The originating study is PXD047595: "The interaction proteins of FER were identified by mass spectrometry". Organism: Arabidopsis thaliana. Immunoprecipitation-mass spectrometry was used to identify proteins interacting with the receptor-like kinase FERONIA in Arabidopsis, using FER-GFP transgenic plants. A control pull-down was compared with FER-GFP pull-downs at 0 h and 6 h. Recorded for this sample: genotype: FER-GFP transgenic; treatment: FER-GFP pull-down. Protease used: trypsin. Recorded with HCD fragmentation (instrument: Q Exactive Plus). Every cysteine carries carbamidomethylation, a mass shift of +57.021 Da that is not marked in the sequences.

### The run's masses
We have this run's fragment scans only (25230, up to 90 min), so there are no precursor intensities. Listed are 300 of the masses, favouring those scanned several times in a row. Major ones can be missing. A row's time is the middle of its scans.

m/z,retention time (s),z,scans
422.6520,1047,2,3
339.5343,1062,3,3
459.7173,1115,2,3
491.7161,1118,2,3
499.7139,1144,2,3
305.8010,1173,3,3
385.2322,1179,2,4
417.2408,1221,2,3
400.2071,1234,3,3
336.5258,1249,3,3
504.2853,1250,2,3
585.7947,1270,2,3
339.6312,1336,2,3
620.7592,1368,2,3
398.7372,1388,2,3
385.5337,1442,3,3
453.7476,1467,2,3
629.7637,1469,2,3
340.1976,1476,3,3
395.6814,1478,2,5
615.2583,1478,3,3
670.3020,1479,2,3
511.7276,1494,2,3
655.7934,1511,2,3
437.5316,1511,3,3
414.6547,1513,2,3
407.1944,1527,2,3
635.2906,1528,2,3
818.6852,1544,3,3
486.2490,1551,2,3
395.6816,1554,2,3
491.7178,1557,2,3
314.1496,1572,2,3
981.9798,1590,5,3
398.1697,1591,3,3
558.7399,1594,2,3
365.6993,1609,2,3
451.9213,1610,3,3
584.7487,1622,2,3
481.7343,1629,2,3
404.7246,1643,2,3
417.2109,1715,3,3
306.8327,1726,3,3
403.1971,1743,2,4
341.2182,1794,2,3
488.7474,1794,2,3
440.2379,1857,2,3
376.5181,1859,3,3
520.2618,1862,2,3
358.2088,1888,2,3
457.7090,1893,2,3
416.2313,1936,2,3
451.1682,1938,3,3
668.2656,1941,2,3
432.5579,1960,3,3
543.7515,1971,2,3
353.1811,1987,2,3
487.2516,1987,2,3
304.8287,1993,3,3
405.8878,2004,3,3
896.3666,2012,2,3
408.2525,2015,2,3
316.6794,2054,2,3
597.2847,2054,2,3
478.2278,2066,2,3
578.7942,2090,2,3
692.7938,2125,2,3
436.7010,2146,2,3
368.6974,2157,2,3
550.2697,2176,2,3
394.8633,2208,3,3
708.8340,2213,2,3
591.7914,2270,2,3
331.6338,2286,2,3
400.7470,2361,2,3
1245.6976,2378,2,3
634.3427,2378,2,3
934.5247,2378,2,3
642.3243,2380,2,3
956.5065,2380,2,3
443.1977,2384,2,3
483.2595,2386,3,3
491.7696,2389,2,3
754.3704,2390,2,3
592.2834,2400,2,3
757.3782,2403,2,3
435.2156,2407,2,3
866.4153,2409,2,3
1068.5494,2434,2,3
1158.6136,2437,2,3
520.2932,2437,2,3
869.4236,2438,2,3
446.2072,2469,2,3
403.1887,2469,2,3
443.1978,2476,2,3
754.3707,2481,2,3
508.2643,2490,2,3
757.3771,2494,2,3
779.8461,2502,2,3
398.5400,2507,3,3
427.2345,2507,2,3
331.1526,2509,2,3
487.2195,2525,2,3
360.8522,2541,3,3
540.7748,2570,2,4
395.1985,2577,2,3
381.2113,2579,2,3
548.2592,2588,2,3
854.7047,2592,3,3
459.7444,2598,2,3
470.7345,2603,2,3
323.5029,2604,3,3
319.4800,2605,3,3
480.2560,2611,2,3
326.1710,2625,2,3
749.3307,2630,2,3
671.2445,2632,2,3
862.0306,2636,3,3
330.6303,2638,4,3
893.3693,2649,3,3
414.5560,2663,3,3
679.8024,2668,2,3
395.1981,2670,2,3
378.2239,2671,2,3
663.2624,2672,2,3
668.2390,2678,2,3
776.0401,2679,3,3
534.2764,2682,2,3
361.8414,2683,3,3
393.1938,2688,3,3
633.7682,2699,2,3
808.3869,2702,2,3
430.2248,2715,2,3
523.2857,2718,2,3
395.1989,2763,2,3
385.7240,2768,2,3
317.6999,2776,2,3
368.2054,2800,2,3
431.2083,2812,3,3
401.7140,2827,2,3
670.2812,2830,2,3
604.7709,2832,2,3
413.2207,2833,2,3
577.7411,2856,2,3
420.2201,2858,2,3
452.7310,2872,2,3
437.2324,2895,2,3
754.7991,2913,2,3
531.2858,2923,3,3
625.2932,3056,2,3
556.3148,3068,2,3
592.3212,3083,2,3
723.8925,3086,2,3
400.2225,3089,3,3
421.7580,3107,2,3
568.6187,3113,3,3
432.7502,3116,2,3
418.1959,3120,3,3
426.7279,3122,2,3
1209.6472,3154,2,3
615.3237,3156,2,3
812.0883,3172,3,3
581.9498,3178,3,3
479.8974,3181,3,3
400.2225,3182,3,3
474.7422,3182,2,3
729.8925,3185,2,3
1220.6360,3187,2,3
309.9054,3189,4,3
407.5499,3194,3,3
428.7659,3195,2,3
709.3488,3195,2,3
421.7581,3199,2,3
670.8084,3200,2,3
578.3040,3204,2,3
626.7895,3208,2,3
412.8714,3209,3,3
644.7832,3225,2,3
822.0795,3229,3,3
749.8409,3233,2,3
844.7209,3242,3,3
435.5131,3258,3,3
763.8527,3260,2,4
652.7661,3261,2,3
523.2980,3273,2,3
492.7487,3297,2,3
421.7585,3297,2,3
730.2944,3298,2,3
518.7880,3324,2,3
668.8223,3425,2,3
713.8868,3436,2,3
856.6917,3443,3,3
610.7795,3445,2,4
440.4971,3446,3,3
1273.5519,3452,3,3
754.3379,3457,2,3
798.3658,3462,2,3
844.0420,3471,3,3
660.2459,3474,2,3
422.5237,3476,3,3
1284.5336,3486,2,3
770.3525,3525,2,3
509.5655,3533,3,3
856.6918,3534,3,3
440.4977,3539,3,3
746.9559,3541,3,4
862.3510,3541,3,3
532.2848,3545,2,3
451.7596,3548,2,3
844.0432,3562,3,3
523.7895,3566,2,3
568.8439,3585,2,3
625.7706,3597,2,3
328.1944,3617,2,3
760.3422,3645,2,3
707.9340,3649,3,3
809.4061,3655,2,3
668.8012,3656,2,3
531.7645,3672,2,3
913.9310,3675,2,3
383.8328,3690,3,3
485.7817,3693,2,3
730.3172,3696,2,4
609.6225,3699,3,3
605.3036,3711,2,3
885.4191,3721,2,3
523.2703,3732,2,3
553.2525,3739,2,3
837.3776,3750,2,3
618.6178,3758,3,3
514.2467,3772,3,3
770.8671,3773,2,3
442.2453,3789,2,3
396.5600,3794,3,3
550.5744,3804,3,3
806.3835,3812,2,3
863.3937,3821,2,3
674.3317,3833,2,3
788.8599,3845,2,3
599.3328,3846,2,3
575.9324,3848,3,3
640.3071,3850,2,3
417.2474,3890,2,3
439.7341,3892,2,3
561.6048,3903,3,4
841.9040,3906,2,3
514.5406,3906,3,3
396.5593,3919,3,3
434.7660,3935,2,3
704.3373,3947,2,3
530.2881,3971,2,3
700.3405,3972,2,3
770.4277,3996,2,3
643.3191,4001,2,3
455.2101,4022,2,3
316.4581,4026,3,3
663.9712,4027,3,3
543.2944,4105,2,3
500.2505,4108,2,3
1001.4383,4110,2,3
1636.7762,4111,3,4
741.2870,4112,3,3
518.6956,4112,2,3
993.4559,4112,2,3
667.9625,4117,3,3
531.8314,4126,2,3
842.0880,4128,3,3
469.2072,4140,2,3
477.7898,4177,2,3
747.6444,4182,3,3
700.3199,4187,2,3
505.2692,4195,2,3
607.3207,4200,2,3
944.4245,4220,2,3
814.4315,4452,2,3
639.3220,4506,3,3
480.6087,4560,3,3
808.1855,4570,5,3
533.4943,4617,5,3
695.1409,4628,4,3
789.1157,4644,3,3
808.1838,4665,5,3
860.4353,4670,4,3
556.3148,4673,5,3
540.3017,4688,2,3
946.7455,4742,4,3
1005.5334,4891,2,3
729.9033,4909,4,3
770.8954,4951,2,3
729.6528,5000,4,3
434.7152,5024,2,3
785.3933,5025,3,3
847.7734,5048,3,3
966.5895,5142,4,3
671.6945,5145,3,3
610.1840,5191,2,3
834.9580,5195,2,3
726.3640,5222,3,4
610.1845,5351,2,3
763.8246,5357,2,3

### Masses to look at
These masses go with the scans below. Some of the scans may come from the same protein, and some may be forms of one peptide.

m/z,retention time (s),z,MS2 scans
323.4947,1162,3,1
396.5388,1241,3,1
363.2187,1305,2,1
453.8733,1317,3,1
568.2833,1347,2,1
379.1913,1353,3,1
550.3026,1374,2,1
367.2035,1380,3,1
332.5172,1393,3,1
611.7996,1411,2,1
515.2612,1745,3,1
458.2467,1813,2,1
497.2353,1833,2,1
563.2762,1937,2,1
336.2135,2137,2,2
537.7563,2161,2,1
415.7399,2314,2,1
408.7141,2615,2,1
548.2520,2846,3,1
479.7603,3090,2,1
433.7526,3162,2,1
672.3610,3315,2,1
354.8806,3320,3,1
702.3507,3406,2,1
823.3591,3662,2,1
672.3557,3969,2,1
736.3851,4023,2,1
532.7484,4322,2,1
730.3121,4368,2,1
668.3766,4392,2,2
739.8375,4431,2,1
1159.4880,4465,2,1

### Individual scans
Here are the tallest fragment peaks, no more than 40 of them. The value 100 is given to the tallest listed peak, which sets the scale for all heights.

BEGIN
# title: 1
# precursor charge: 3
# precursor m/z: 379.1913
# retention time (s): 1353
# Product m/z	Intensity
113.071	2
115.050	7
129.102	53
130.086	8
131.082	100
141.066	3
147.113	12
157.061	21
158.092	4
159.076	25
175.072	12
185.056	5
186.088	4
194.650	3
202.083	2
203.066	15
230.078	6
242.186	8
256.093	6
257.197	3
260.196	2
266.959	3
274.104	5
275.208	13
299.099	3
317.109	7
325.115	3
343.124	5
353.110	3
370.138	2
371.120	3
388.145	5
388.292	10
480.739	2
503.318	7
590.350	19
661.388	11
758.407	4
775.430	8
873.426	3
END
Annotation: {"147.11": "y1", "275.21": "y2", "388.29": "y3", "194.65": "y3^2+", "503.32": "y4", "590.35": "y5", "661.39": "y6", "775.43": "y7", "159.08": "b2", "129.10": "y1-H2O", "130.09": "y1-NH3", "257.20": "y2-H2O", "758.41": "y7-NH3", "873.43": "y8-NH3", "480.74": "y9-NH3^2+", "141.07": "b2-H2O", "343.12": "b4-H2O", "131.08": "a2", "158.09": "int NA-CO", "175.07": "int SD-CO", "185.06": "int SD-H2O", "186.09": "int NA", "202.08": "int DN-CO", "203.07": "int SD", "230.08": "int DN", "242.19": "int LK", "256.09": "int ASD-H2O", "274.10": "int ASD", "299.10": "int SDN-H2O", "317.11": "int SDN", "388.15": "int ASDN"}
ID: SASDNASDLKK
Est. probability: 0.99
Other candidates: none

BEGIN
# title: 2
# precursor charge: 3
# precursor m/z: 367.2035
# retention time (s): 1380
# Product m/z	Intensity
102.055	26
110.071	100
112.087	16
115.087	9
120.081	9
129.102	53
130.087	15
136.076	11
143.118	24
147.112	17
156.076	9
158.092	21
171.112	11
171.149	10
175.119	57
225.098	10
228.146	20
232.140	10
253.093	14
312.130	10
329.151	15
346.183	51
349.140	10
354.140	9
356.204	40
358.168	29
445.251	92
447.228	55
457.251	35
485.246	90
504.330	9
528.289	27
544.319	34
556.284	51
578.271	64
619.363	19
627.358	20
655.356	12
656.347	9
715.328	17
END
Annotation: {"175.12": "y1", "232.14": "y2", "346.18": "y3", "445.25": "y4", "544.32": "y5", "228.15": "b2", "356.20": "b3", "485.25": "b4", "556.28": "b5", "655.36": "b6", "158.09": "y1-NH3", "457.25": "a4", "528.29": "a5", "627.36": "a6", "143.12": "int AV-CO", "171.11": "int AV", "102.06": "imm(E)", "112.09": "imm(R-NH3)"}
ID: RAQEAVVNGR
Est. probability: 0.99
Other candidates: none

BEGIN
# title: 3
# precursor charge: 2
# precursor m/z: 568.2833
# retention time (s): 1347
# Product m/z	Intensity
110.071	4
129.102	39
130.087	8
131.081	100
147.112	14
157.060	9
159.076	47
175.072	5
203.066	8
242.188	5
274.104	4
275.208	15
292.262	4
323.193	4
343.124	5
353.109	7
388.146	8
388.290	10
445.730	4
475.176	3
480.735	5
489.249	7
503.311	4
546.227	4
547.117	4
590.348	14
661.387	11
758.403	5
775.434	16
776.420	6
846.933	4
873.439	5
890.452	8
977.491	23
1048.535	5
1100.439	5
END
The same neutral mass as scan 1, at another charge and at about the same time. The peaks in common include scan 1's b2, y1, y2, y3, y4, y5, y6 and y7.
Annotation: {"147.11": "y1", "275.21": "y2", "388.29": "y3", "503.31": "y4", "590.35": "y5", "661.39": "y6", "775.43": "y7", "890.45": "y8", "445.73": "y8^2+", "977.49": "y9", "489.25": "y9^2+", "1048.54": "y10", "159.08": "b2", "475.18": "b5", "129.10": "y1-H2O", "130.09": "y1-NH3", "758.40": "y7-NH3", "873.44": "y8-NH3", "480.74": "y9-NH3^2+", "343.12": "b4-H2O", "131.08": "a2", "175.07": "int SD-CO", "203.07": "int SD", "242.19": "int LK", "274.10": "int ASD", "388.15": "int ASDN"}
ID: SASDNASDLKK
Est. probability: 0.99
Other candidates: none

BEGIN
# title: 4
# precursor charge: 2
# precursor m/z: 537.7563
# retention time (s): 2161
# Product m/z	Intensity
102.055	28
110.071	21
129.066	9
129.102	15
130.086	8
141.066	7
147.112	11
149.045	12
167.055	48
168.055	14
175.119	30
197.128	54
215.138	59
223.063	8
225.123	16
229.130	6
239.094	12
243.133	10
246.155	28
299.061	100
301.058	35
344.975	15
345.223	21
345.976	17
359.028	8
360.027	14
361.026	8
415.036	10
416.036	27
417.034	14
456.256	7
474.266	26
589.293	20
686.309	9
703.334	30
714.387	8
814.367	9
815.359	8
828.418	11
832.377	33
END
Annotation: {"175.12": "y1", "246.16": "y2", "345.22": "y3", "474.27": "y4", "589.29": "y5", "703.33": "y6", "832.38": "y7", "243.13": "b2", "229.13": "y2-NH3", "456.26": "y4-H2O", "686.31": "y6-NH3", "814.37": "y7-H2O", "225.12": "b2-H2O", "102.06": "a1", "215.14": "a2"}
ID: ELENDEVAR
Est. probability: 0.99
Other candidates: none

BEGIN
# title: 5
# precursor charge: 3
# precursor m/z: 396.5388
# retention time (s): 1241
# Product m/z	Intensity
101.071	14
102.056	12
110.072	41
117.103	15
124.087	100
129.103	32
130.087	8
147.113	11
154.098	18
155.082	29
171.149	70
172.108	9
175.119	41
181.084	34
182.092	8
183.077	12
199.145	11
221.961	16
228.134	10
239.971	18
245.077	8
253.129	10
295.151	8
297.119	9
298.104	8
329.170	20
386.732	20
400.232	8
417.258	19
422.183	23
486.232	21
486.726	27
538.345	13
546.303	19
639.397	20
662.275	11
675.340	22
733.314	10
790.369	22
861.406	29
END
Annotation: {"147.11": "y1", "417.26": "y3", "546.30": "y4", "675.34": "y5", "790.37": "y6", "861.41": "y7", "199.15": "b2", "129.10": "y1-H2O", "130.09": "y1-NH3", "400.23": "y3-NH3", "329.17": "y5-H2O^2+", "486.23": "y8-H2O^2+", "486.73": "y8-NH3^2+", "171.15": "a2", "101.07": "imm(Q)", "102.06": "imm(E)"}
ID: VVQADEENRK
Est. probability: 0.99
Other candidates: none

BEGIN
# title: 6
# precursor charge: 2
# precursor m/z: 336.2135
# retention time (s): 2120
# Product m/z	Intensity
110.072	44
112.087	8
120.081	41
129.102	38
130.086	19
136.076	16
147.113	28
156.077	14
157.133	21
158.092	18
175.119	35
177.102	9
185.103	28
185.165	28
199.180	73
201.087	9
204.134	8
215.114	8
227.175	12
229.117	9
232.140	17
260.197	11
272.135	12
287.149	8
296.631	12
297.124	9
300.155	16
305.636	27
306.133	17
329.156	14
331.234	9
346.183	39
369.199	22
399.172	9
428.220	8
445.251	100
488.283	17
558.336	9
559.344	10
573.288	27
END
Annotation: {"175.12": "y1", "232.14": "y2", "346.18": "y4", "445.25": "y5", "558.34": "y6", "227.18": "b2", "158.09": "y1-NH3", "215.11": "y2-NH3", "272.14": "y3-NH3", "329.16": "y4-NH3", "428.22": "y5-NH3", "199.18": "a2", "112.09": "imm(R-NH3)"}
ID: LIVGGGR
Est. probability: 0.90
Other candidates: LLVGGGR (prob. 0.05)
I/L variants: identical fragment masses.

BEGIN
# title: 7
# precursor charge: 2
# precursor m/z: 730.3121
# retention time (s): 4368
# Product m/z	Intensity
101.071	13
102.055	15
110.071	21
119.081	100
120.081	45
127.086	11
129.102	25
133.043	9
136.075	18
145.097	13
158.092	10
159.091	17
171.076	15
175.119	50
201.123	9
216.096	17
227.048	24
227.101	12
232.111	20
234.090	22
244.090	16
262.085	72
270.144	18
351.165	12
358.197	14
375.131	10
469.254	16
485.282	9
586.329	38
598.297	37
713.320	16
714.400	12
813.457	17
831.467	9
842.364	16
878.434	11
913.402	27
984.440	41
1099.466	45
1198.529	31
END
Annotation: {"175.12": "y1", "469.25": "y3", "598.30": "y4", "713.32": "y5", "842.36": "y6", "913.40": "y7", "984.44": "y8", "1099.47": "y9", "1198.53": "y10", "262.09": "b2", "158.09": "y1-NH3", "234.09": "a2", "375.13": "int CVD", "102.06": "imm(E)", "120.08": "imm(F)", "133.04": "imm(C(cam))"}
ID: TCVDAAEDEFFR
Est. probability: 0.99
Other candidates: none

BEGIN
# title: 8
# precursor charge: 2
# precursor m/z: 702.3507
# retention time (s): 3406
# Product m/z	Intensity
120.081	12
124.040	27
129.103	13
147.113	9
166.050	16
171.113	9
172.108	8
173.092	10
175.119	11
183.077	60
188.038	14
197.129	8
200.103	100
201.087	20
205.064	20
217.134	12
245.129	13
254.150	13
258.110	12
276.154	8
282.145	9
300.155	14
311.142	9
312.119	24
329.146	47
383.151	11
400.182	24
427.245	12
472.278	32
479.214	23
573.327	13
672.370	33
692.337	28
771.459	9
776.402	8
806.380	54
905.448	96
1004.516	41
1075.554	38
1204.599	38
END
Annotation: {"479.21": "y4", "692.34": "y6", "806.38": "y7", "905.45": "y8", "1004.52": "y9", "1075.55": "y10", "1204.60": "y11", "200.10": "b2", "329.15": "b3", "400.18": "b4", "183.08": "b2-NH3", "312.12": "b3-NH3", "172.11": "a2", "171.11": "int AV", "173.09": "int EA-CO", "201.09": "int EA", "217.13": "int PF-CO", "245.13": "int PF", "258.11": "int QE", "282.15": "int EAV-H2O", "300.16": "int EAV", "120.08": "imm(F)"}
ID: AQEAVVNGRPFSE
Est. probability: 0.99
Other candidates: none

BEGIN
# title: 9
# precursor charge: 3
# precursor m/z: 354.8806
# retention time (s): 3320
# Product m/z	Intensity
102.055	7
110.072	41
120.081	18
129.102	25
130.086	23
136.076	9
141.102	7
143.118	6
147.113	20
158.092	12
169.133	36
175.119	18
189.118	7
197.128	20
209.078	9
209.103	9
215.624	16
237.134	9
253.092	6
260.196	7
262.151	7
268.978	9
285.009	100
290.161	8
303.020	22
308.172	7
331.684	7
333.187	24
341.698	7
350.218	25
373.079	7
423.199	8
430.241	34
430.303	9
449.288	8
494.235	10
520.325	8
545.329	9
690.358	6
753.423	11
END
Annotation: {"147.11": "y1", "260.20": "y2", "430.30": "y4", "545.33": "y5", "341.70": "y6^2+", "753.42": "y7", "690.36": "b7", "129.10": "y1-H2O", "130.09": "y1-NH3", "333.19": "y6-NH3^2+", "308.17": "int VAH", "423.20": "int VAHD", "110.07": "imm(H)"}
ID: LPVAHDGLLK
Est. probability: 0.99
Other candidates: none

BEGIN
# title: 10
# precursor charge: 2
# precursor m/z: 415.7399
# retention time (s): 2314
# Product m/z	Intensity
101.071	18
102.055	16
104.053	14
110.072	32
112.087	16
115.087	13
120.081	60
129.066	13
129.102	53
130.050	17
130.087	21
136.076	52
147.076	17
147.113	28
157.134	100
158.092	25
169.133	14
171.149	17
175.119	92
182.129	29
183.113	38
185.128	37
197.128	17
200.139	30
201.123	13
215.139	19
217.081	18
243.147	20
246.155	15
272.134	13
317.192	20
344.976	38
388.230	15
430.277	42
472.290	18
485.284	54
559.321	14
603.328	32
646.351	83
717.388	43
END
Annotation: {"175.12": "y1", "246.16": "y2", "317.19": "y3", "430.28": "y4", "559.32": "y5", "646.35": "y6", "717.39": "y7", "185.13": "b2", "158.09": "y1-NH3", "157.13": "a2", "102.06": "imm(E)", "112.09": "imm(R-NH3)"}
ID: LASELAAR
Est. probability: 0.99
Other candidates: none

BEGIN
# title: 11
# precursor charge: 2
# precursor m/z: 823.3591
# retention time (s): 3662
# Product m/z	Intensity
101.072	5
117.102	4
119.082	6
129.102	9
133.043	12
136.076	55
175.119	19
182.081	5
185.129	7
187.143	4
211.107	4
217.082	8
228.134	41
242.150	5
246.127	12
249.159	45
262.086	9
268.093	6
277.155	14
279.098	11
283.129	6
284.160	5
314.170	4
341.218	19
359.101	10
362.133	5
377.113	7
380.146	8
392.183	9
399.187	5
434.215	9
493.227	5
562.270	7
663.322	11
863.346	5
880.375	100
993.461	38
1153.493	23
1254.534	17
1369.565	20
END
Annotation: {"175.12": "y1", "434.22": "y3", "562.27": "y4", "663.32": "y5", "880.38": "y7", "993.46": "y8", "1153.49": "y9", "1254.53": "y10", "1369.57": "y11", "277.16": "b2", "392.18": "b3", "493.23": "b4", "863.35": "y7-NH3", "249.16": "a2", "217.08": "int DT", "262.09": "int TC", "279.10": "int YD", "359.10": "int DTC-H2O", "362.13": "int YDT-H2O", "377.11": "int DTC", "380.15": "int YDT", "101.07": "imm(Q)", "133.04": "imm(C(cam))", "136.08": "imm(Y)"}
ID: IYDTCIGCTQCVR
Est. probability: 0.99
Other candidates: none

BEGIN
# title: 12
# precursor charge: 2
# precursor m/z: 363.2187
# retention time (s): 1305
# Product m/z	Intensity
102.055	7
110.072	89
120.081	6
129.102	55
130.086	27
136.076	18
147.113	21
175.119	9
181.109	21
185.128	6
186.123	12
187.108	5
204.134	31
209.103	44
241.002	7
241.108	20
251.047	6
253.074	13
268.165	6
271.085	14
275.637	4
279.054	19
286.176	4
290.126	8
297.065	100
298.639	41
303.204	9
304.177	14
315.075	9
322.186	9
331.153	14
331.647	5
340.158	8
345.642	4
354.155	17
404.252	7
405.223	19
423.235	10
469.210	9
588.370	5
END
Annotation: {"147.11": "y1", "204.13": "y2", "303.20": "y3", "404.25": "y4", "588.37": "y6", "209.10": "b2", "322.19": "b3", "423.24": "b4", "129.10": "y1-H2O", "130.09": "y1-NH3", "186.12": "y2-H2O", "187.11": "y2-NH3", "286.18": "y3-NH3", "304.18": "b3-H2O", "405.22": "b4-H2O", "181.11": "a2", "185.13": "int AI", "110.07": "imm(H)"}
ID: HAITVGK
Est. probability: 0.99
Other candidates: none

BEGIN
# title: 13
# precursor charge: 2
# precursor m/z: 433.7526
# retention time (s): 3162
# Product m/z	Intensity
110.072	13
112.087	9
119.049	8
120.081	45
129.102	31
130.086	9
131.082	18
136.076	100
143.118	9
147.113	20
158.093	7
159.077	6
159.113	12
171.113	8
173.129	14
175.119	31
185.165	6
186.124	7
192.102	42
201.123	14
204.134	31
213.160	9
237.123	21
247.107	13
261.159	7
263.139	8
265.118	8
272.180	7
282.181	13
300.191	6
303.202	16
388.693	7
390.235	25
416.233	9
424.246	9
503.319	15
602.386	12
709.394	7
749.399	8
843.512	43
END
Annotation: {"147.11": "y1", "204.13": "y2", "303.20": "y3", "390.24": "y4", "503.32": "y5", "602.39": "y6", "265.12": "b2", "129.10": "y1-H2O", "130.09": "y1-NH3", "186.12": "y2-H2O", "247.11": "b2-H2O", "237.12": "a2", "282.18": "int VIS-H2O", "300.19": "int VIS", "136.08": "imm(Y)"}
ID: YTVISVGK
Est. probability: 0.99
Other candidates: none

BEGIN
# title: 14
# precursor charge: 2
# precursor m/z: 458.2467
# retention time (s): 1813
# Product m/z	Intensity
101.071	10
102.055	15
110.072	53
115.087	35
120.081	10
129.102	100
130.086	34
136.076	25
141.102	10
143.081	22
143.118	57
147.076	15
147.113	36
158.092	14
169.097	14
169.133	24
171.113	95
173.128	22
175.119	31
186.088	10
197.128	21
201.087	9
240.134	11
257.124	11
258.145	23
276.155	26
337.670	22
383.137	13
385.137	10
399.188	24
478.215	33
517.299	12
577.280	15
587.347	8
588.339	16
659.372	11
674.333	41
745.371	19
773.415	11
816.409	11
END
Annotation: {"147.11": "y1", "276.16": "y2", "478.22": "y4", "577.28": "y5", "674.33": "y6", "337.67": "y6^2+", "745.37": "y7", "816.41": "y8", "171.11": "b2", "129.10": "y1-H2O", "130.09": "y1-NH3", "258.15": "y2-H2O", "143.12": "a2", "115.09": "int AA-CO", "141.10": "int AP-CO", "143.08": "int AA", "169.10": "int AP", "169.13": "int PV-CO", "197.13": "int PV", "240.13": "int AAP", "399.19": "int PVSD", "102.06": "imm(E)"}
ID: VAAPVSDEK
Est. probability: 0.90
Other candidates: none

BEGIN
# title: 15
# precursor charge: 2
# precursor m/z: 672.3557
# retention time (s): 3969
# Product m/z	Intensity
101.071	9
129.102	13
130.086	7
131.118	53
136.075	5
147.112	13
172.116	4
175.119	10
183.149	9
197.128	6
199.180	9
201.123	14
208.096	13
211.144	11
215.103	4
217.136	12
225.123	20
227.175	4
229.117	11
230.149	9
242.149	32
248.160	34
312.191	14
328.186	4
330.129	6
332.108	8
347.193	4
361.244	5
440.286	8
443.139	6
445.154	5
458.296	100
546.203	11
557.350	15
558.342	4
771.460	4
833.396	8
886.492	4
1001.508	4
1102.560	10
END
Annotation: {"147.11": "y1", "248.16": "y2", "361.24": "y3", "458.30": "y4", "771.46": "y7", "886.49": "y8", "1001.51": "y9", "1102.56": "y10", "242.15": "b2", "129.10": "y1-H2O", "130.09": "y1-NH3", "230.15": "y2-H2O", "440.29": "y4-H2O", "328.19": "y6-NH3^2+", "225.12": "b2-NH3", "183.15": "int PL-CO", "197.13": "int VP", "211.14": "int PL", "215.10": "int DV", "312.19": "int PLT", "330.13": "int DDV", "332.11": "int TDD", "445.15": "int DDVD", "101.07": "imm(Q)"}
ID: LQTDDVDVPLTK
Est. probability: 0.99
Other candidates: none

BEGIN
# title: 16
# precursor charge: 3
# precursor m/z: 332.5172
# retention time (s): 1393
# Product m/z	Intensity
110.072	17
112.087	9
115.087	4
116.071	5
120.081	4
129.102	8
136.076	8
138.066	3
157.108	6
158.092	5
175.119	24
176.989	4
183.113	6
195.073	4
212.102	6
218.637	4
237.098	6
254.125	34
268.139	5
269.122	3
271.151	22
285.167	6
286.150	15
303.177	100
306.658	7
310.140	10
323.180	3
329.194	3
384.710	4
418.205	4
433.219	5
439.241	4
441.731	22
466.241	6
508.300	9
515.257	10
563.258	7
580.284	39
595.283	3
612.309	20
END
Annotation: {"175.12": "y1", "303.18": "y2", "418.21": "y3", "515.26": "y4", "612.31": "y5", "306.66": "y5^2+", "384.71": "y6^2+", "441.73": "y7^2+", "157.11": "y1-H2O", "158.09": "y1-NH3", "285.17": "y2-H2O", "286.15": "y2-NH3", "595.28": "y5-NH3", "433.22": "y7-NH3^2+", "271.15": "int NR", "310.14": "int PPD", "466.24": "int RPPD", "112.09": "imm(R-NH3)"}
ID: LNRPPDQR
Est. probability: 0.99
Other candidates: none

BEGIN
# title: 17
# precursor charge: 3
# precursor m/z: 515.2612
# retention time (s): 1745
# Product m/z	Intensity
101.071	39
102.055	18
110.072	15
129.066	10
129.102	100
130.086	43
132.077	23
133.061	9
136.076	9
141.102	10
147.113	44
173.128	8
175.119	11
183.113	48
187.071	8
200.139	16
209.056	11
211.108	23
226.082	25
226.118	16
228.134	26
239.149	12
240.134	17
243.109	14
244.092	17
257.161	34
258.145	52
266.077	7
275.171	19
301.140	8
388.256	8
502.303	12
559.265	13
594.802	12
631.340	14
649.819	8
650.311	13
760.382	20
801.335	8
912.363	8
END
Annotation: {"147.11": "y1", "275.17": "y2", "388.26": "y3", "502.30": "y4", "631.34": "y5", "760.38": "y6", "594.80": "y10^2+", "228.13": "b2", "129.10": "y1-H2O", "130.09": "y1-NH3", "257.16": "y2-H2O", "258.15": "y2-NH3", "649.82": "y11-H2O^2+", "650.31": "y11-NH3^2+", "211.11": "b2-NH3", "200.14": "a2", "101.07": "imm(Q)", "102.06": "imm(E)"}
ID: LNQGENKEENIQK
Est. probability: 0.99
Other candidates: none

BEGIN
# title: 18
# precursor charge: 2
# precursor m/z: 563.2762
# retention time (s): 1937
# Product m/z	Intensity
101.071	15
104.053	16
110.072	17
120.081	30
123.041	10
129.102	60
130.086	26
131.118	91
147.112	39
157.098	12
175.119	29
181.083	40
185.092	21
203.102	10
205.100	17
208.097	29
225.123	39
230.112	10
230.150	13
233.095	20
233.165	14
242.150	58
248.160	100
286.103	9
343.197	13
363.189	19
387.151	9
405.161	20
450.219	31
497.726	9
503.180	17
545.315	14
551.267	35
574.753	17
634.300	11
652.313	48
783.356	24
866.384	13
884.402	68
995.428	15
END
Annotation: {"147.11": "y1", "248.16": "y2", "363.19": "y3", "450.22": "y4", "551.27": "y5", "652.31": "y6", "783.36": "y7", "884.40": "y8", "242.15": "b2", "343.20": "b3", "129.10": "y1-H2O", "130.09": "y1-NH3", "230.15": "y2-H2O", "634.30": "y6-H2O", "866.38": "y8-H2O", "995.43": "y9-NH3", "497.73": "y9-H2O^2+", "225.12": "b2-NH3", "185.09": "int TT-H2O", "203.10": "int TT", "205.10": "int TM-CO", "230.11": "int QT", "233.10": "int TM", "405.16": "int TTSD", "101.07": "imm(Q)", "104.05": "imm(M)"}
ID: IQTMTTSDTK
Est. probability: 0.99
Other candidates: none

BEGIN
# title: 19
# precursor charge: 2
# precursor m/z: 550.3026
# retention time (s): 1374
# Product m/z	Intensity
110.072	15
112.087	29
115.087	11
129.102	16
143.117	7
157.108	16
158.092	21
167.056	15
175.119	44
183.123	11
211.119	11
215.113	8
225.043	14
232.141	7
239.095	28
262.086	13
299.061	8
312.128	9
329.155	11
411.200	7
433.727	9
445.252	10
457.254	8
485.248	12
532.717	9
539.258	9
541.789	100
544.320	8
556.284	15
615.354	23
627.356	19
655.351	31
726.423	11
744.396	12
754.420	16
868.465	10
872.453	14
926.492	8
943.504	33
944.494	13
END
Same neutral mass as scan 2, in a different charge state and at about the same time. Shared peaks include scan 2's b4, b5, b6, y1, y2, y4 and y5.
Annotation: {"175.12": "y1", "232.14": "y2", "445.25": "y4", "544.32": "y5", "615.35": "y6", "744.40": "y7", "872.45": "y8", "943.50": "y9", "485.25": "b4", "556.28": "b5", "655.35": "b6", "754.42": "b7", "868.47": "b8", "157.11": "y1-H2O", "158.09": "y1-NH3", "215.11": "y2-NH3", "329.16": "y3-NH3", "211.12": "b2-NH3", "539.26": "b5-NH3", "457.25": "a4", "627.36": "a6", "726.42": "a7", "541.79": "p-NH3^2+", "112.09": "imm(R-NH3)"}
ID: RAQEAVVNGR
Est. probability: 0.99
Other candidates: none

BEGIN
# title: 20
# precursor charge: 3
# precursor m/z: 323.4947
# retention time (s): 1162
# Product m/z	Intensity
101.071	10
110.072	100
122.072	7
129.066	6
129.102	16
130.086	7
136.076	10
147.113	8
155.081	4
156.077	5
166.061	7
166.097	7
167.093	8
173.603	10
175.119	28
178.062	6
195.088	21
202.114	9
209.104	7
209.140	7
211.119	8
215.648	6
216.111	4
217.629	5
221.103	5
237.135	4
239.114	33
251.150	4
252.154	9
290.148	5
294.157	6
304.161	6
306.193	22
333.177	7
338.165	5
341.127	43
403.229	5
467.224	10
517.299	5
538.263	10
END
Annotation: {"175.12": "y1", "304.16": "y2", "467.22": "y3", "538.26": "y4", "338.17": "y5^2+", "195.09": "b2", "294.16": "b3", "216.11": "b4^2+", "167.09": "a2", "209.10": "int HA", "209.14": "int HV-CO", "237.14": "int HV", "110.07": "imm(H)", "136.08": "imm(Y)"}
ID: GHVHAYER
Est. probability: 0.99
Other candidates: none

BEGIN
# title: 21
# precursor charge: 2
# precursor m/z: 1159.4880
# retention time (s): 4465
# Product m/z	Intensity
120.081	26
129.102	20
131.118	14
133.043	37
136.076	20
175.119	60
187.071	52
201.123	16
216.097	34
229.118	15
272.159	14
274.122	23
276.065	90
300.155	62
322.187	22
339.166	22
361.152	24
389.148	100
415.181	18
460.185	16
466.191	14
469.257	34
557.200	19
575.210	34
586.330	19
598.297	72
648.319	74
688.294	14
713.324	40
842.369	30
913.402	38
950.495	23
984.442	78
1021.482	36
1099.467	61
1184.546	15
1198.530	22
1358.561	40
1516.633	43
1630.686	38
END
Against scan 7, the neutral mass is about 858.35 Da heavier. The peaks in common include scan 7's y3, y4, y5, y6, y7, y8, y9 and y10.
Annotation: {"175.12": "y1", "322.19": "y2", "469.26": "y3", "598.30": "y4", "713.32": "y5", "842.37": "y6", "913.40": "y7", "984.44": "y8", "1099.47": "y9", "1198.53": "y10", "1358.56": "y11", "1516.63": "y13", "1630.69": "y14", "187.07": "b2", "300.16": "b3", "460.19": "b4", "575.21": "b5", "688.29": "b6", "557.20": "b5-H2O", "272.16": "a3", "201.12": "int DI-CO", "229.12": "int DI", "274.12": "int IC", "276.07": "int CD", "361.15": "int TCV", "389.15": "int ICD", "120.08": "imm(F)", "133.04": "imm(C(cam))"}
ID: GEICDINGTCVDAAEDEFFR
Est. probability: 0.99
Other candidates: none

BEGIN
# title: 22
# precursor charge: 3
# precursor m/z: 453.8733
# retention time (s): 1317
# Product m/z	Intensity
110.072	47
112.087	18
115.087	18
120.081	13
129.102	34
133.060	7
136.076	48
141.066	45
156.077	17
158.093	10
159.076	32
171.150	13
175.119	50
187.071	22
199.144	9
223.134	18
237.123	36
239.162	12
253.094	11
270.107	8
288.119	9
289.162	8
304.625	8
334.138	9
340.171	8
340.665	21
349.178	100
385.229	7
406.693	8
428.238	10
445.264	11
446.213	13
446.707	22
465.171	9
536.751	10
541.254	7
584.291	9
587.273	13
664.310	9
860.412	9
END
Annotation: {"175.12": "y1", "445.26": "y3", "223.13": "y3^2+", "349.18": "y5^2+", "406.69": "y6^2+", "536.75": "y8^2+", "587.27": "y9^2+", "187.07": "b2", "288.12": "b3", "158.09": "y1-NH3", "428.24": "y3-NH3", "340.17": "y5-H2O^2+", "340.67": "y5-NH3^2+", "446.21": "y7-H2O^2+", "446.71": "y7-NH3^2+", "270.11": "b3-H2O", "159.08": "a2", "253.09": "int DH", "465.17": "int PDHD", "110.07": "imm(H)", "112.09": "imm(R-NH3)", "136.08": "imm(Y)"}
ID: ADTYPDHDNRR
Est. probability: 0.99
Other candidates: none

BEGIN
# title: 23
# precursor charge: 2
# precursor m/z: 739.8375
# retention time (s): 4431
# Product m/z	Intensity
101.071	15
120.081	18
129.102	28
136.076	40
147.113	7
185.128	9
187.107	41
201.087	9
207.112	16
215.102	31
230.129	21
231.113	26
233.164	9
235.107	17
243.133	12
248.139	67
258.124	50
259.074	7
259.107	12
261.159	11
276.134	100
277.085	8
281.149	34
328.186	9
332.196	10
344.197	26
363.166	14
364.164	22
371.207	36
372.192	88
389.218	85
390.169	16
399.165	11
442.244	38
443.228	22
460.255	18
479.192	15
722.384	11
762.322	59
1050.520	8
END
Annotation: {"147.11": "y1", "364.16": "y3", "479.19": "y4", "762.32": "y6", "215.10": "b2", "328.19": "b3", "129.10": "y1-H2O", "187.11": "a2"}
ID: DVLEM[Oxidation]IPWDGCK
Est. probability: 0.99
Other candidates: none

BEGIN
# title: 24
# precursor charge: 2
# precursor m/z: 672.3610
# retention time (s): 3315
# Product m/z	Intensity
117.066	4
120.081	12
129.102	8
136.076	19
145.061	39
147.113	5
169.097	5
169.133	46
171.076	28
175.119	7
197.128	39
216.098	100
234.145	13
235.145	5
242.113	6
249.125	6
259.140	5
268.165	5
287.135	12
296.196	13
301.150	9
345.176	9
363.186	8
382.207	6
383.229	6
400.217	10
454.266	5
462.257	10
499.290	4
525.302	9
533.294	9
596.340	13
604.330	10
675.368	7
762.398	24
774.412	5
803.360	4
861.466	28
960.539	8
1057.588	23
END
Annotation: {"147.11": "y1", "234.15": "y2", "363.19": "y3", "462.26": "y4", "533.29": "y5", "604.33": "y6", "675.37": "y7", "762.40": "y8", "861.47": "y9", "960.54": "y10", "1057.59": "y11", "145.06": "b2", "216.10": "b3", "287.14": "b4", "129.10": "y1-H2O", "345.18": "y3-H2O", "117.07": "a2", "259.14": "a4", "169.10": "int AP", "169.13": "int PV-CO", "197.13": "int PV", "268.17": "int APV", "296.20": "int PVV", "301.15": "int SAAA", "383.23": "int PVVS", "454.27": "int PVVSA", "525.30": "int PVVSAA"}
ID: SGAAPVVSAAAVESK
Est. probability: 0.99
Other candidates: none

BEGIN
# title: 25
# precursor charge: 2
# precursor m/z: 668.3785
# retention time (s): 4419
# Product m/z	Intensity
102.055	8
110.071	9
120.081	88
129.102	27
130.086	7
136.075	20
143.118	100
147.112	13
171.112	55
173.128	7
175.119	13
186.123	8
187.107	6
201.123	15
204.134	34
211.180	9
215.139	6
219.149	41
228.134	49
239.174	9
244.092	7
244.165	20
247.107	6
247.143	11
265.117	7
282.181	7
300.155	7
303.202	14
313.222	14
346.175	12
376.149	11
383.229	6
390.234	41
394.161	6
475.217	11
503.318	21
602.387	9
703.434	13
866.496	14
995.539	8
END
Compared with scan 13, the neutral mass is about 469.25 Da heavier. Shared peaks include scan 13's y1, y2, y3, y4, y5 and y6.
Annotation: {"147.11": "y1", "204.13": "y2", "303.20": "y3", "390.23": "y4", "503.32": "y5", "602.39": "y6", "703.43": "y7", "866.50": "y8", "995.54": "y9", "171.11": "b2", "228.13": "b3", "129.10": "y1-H2O", "130.09": "y1-NH3", "186.12": "y2-H2O", "187.11": "y2-NH3", "143.12": "a2", "173.13": "int TV-CO", "201.12": "int TV", "247.11": "int YT-H2O", "265.12": "int YT", "300.16": "int GLE", "376.15": "int EYT-H2O", "394.16": "int EYT", "102.06": "imm(E)", "136.08": "imm(Y)"}
ID: GLGLEYTVISVGK
Est. probability: 0.99
Other candidates: none

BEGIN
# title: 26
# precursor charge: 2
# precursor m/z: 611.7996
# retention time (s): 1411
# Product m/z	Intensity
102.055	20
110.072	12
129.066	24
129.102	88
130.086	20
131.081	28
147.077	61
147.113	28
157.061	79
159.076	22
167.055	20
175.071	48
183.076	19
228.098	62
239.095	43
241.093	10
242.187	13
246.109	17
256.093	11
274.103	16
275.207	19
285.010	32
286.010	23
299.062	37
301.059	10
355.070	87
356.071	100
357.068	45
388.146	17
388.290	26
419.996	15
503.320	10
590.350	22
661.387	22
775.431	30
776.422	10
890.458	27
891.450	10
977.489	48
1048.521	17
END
Against scan 1, this peptide measures about 87.03 Da heavier. Shared peaks include scan 1's y1, y2, y3, y4, y5, y6 and y7. Moved by the same mass: scan 1's b2 to 246.11 (b3 here).
Annotation: {"147.11": "y1", "275.21": "y2", "388.29": "y3", "503.32": "y4", "590.35": "y5", "661.39": "y6", "775.43": "y7", "890.46": "y8", "977.49": "y9", "1048.52": "y10", "175.07": "b2", "246.11": "b3", "129.10": "y1-H2O", "130.09": "y1-NH3", "157.06": "b2-H2O", "228.10": "b3-H2O", "147.08": "a2", "131.08": "int SA-CO", "159.08": "int SA", "242.19": "int LK", "256.09": "int ASD-H2O", "274.10": "int ASD", "388.15": "int ASDN"}
ID: SSASDNASDLKK
Est. probability: 0.99
Other candidates: none

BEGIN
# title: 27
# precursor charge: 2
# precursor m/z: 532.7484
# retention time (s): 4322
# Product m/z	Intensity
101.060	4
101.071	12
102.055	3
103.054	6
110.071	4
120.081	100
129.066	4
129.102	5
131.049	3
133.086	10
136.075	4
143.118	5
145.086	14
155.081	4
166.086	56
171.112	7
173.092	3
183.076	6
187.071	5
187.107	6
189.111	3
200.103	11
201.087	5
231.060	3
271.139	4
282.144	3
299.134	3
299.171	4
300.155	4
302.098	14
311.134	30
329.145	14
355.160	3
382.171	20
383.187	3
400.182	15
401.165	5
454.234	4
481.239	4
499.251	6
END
Annotation: {"166.09": "y1", "201.09": "b2", "329.15": "b3", "400.18": "b4", "499.25": "b5", "183.08": "b2-H2O", "311.13": "b3-H2O", "382.17": "b4-H2O", "481.24": "b5-H2O", "102.06": "a1", "173.09": "a2", "143.12": "int AV-CO", "171.11": "int AV", "187.07": "int AD", "200.10": "int AQ", "231.06": "int DD", "271.14": "int AQA", "299.17": "int QAV", "302.10": "int ADD", "401.17": "int VADD", "101.07": "imm(Q)", "120.08": "imm(F)"}
ID: EAQAVADDVF
Est. probability: 0.99
Other candidates: none

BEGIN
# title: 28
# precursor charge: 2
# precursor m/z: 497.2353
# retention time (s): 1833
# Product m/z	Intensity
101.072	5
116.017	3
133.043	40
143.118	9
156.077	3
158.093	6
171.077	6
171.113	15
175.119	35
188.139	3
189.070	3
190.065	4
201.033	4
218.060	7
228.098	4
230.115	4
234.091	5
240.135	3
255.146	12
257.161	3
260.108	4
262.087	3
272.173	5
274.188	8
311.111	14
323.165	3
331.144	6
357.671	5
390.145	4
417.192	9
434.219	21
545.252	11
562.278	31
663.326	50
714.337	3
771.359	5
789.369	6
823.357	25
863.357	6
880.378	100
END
Compared with scan 11, this peptide measures about 652.25 Da lighter. Recurring here: that scan's y1, y3, y4, y5 and y7.
Annotation: {"175.12": "y1", "274.19": "y2", "434.22": "y3", "562.28": "y4", "663.33": "y5", "823.36": "y6", "880.38": "y7", "171.11": "b2", "331.14": "b3", "158.09": "y1-NH3", "257.16": "y2-NH3", "417.19": "y3-NH3", "545.25": "y4-NH3", "323.17": "y5-H2O^2+", "863.36": "y7-NH3", "143.12": "a2", "190.07": "int GC-CO", "218.06": "int GC", "230.12": "int TQ", "234.09": "int CT-CO", "260.11": "int CV", "262.09": "int CT", "390.15": "int CTQ", "101.07": "imm(Q)", "133.04": "imm(C(cam))"}
ID: IGCTQCVR
Est. probability: 0.99
Other candidates: none

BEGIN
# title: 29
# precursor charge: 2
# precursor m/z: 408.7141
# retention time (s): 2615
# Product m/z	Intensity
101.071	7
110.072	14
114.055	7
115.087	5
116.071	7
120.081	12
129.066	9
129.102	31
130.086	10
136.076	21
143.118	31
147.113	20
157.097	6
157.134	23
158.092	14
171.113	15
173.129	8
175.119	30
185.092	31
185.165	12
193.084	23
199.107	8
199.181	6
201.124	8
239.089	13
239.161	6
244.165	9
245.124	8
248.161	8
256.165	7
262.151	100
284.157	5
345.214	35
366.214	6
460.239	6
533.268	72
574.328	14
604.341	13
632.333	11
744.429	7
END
Annotation: {"175.12": "y1", "262.15": "y2", "533.27": "y5", "632.33": "y6", "114.06": "b1", "185.09": "b2", "284.16": "b3", "158.09": "y1-NH3", "245.12": "y2-NH3", "157.10": "a2", "256.17": "a3", "143.12": "int AV-CO", "171.11": "int AV"}
ID: [Acetyl]-AAVGVDSR
Est. probability: 0.99
Other candidates: none

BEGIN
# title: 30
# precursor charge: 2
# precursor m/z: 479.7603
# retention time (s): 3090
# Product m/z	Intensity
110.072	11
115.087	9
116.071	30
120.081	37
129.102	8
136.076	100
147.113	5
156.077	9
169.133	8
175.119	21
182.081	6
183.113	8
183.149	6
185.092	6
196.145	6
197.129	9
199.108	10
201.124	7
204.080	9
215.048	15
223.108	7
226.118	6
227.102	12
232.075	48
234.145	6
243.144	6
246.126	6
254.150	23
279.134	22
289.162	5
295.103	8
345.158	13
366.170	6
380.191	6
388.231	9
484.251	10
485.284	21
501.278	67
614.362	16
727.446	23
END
Annotation: {"175.12": "y1", "501.28": "y5", "614.36": "y6", "727.45": "y7", "232.08": "b2", "345.16": "b3", "484.25": "y5-NH3", "204.08": "a2", "226.12": "int PGA"}
ID: ACLLPGATR
Est. probability: 0.99
Other candidates: none

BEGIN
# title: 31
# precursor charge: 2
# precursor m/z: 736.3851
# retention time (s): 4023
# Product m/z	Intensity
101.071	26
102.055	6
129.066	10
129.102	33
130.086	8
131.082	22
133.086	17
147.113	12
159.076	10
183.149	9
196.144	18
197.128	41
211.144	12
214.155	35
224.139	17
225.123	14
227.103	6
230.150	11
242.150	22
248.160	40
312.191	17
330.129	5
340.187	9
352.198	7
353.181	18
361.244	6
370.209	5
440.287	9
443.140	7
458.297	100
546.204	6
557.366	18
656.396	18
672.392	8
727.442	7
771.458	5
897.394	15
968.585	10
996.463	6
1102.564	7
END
Against scan 15, the neutral mass is about 128.06 Da heavier. The peaks in common include that scan's y1, y2, y3, y4, y7 and y10. Moved by the same mass: scan 15's b2 to 370.21 (b3 here).
Annotation: {"147.11": "y1", "248.16": "y2", "361.24": "y3", "458.30": "y4", "557.37": "y5", "672.39": "y6", "771.46": "y7", "1102.56": "y10", "242.15": "b2", "370.21": "b3", "129.10": "y1-H2O", "130.09": "y1-NH3", "230.15": "y2-H2O", "440.29": "y4-H2O", "224.14": "b2-H2O", "225.12": "b2-NH3", "352.20": "b3-H2O", "353.18": "b3-NH3", "897.39": "b8-H2O", "996.46": "b9-H2O", "101.07": "a1", "214.16": "a2", "183.15": "int PL-CO", "197.13": "int VP", "211.14": "int PL", "312.19": "int PLT", "330.13": "int DDV"}
ID: QLQTDDVDVPLTK
Est. probability: 0.99
Other candidates: none

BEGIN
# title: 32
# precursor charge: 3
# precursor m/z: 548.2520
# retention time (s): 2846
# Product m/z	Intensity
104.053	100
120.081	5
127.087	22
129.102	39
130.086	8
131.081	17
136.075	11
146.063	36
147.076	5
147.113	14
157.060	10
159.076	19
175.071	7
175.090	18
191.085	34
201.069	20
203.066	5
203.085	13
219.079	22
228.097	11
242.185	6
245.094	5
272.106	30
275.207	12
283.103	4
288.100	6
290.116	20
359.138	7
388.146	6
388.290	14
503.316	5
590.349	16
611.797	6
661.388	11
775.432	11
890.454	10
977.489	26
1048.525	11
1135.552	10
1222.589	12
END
Compared with scan 26, this peptide measures about 420.15 Da heavier. Shared peaks include scan 26's y3, y4, y5, y6, y7, y8, y9 and y10.
Annotation: {"147.11": "y1", "275.21": "y2", "388.29": "y3", "503.32": "y4", "590.35": "y5", "661.39": "y6", "775.43": "y7", "890.45": "y8", "977.49": "y9", "1048.53": "y10", "1135.55": "y11", "1222.59": "y12", "611.80": "y12^2+", "219.08": "b2", "290.12": "b3", "129.10": "y1-H2O", "130.09": "y1-NH3", "201.07": "b2-H2O", "272.11": "b3-H2O", "191.09": "a2", "131.08": "int SA-CO", "147.08": "int SS-CO", "157.06": "int SS-H2O", "159.08": "int SA", "175.07": "int SS", "175.09": "int AM-CO", "203.07": "int SD", "203.09": "int AM", "242.19": "int LK", "388.15": "int ASDN", "104.05": "imm(M)"}
ID: MSAMSSASDNASDLKK
Est. probability: 0.99
Other candidates: none

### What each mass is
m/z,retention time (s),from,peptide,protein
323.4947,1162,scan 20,GHVHAYER,PAP10 (or a close relative)
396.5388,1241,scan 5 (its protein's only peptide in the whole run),VVQADEENRK,hypothetical protein (A0A7G2ES73) (rests on one peptide)
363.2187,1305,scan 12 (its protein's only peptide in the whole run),HAITVGK,HEMA1 (or a close relative) (rests on one peptide)
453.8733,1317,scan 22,ADTYPDHDNRR,PAP10
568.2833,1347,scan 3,SASDNASDLKK,ATPC1
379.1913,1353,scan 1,SASDNASDLKK,ATPC1
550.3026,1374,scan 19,RAQEAVVNGR,ATPC1
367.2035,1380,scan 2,RAQEAVVNGR,ATPC1
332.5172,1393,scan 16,LNRPPDQR,RPL17
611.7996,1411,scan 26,SSASDNASDLKK,ATPC1
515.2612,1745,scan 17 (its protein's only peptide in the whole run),LNQGENKEENIQK,hypothetical protein (A0A384LIF6) (rests on one peptide)
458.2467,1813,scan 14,VAAPVSDEK,PATL1
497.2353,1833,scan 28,IGCTQCVR,psaC
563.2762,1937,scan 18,IQTMTTSDTK,ISPG
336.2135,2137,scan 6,LIVGGGR,SPP (or a close relative)
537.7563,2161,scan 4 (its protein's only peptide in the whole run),ELENDEVAR,At4g13780 (rests on one peptide)
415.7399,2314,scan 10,LASELAAR,ATPC1
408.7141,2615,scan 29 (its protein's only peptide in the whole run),[Acetyl]-AAVGVDSR,RPT6A (rests on one peptide)
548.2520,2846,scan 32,MSAMSSASDNASDLKK,ATPC1
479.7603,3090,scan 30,ACLLPGATR,rps14
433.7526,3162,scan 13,YTVISVGK,ATPC1
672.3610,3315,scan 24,SGAAPVVSAAAVESK,MEC18.18
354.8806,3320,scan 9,LPVAHDGLLK,SPP
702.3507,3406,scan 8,AQEAVVNGRPFSE,ATPC1
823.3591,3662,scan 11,IYDTCIGCTQCVR,psaC
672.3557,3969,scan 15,LQTDDVDVPLTK,ATPC1
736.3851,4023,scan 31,QLQTDDVDVPLTK,ATPC1
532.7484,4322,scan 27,EAQAVADDVF,ATPC1
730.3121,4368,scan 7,TCVDAAEDEFFR,ATPC1
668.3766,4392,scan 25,GLGLEYTVISVGK,ATPC1
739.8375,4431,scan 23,DVLEM[Oxidation]IPWDGCK,psaC
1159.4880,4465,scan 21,GEICDINGTCVDAAEDEFFR,ATPC1

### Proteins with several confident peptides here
- Scans 1, 2, 3, 7, 8, 10, 13, 15, 19, 21, 25, 26, 27, 31 and 32: 13 peptides of ATP synthase gamma chain 1, chloroplastic (ATPC1, Q01908). These scans cover residues 83-96, 108-120, 159-171, 199-208, 246-265 and 321-344 of its 373 residues.
- Scans 6 and 9: 2 peptides of Stromal processing peptidase, chloroplastic (SPP, Q9FIH8). These scans cover residues 789-795 and 1037-1046 of its 1265 residues. 1 of the peptides could also come from a close relative.
- Scans 11, 23 and 28: 3 peptides of Photosystem I iron-sulfur center (psaC, P62090). These scans cover residues 7-19 and 24-35 of its 81 residues.
- Scans 20 and 22: 2 peptides of Purple acid phosphatase 10 (PAP10, Q9SIV9). These scans cover residues 200-210 and 354-361 of its 468 residues. 1 of the peptides could also come from a close relative.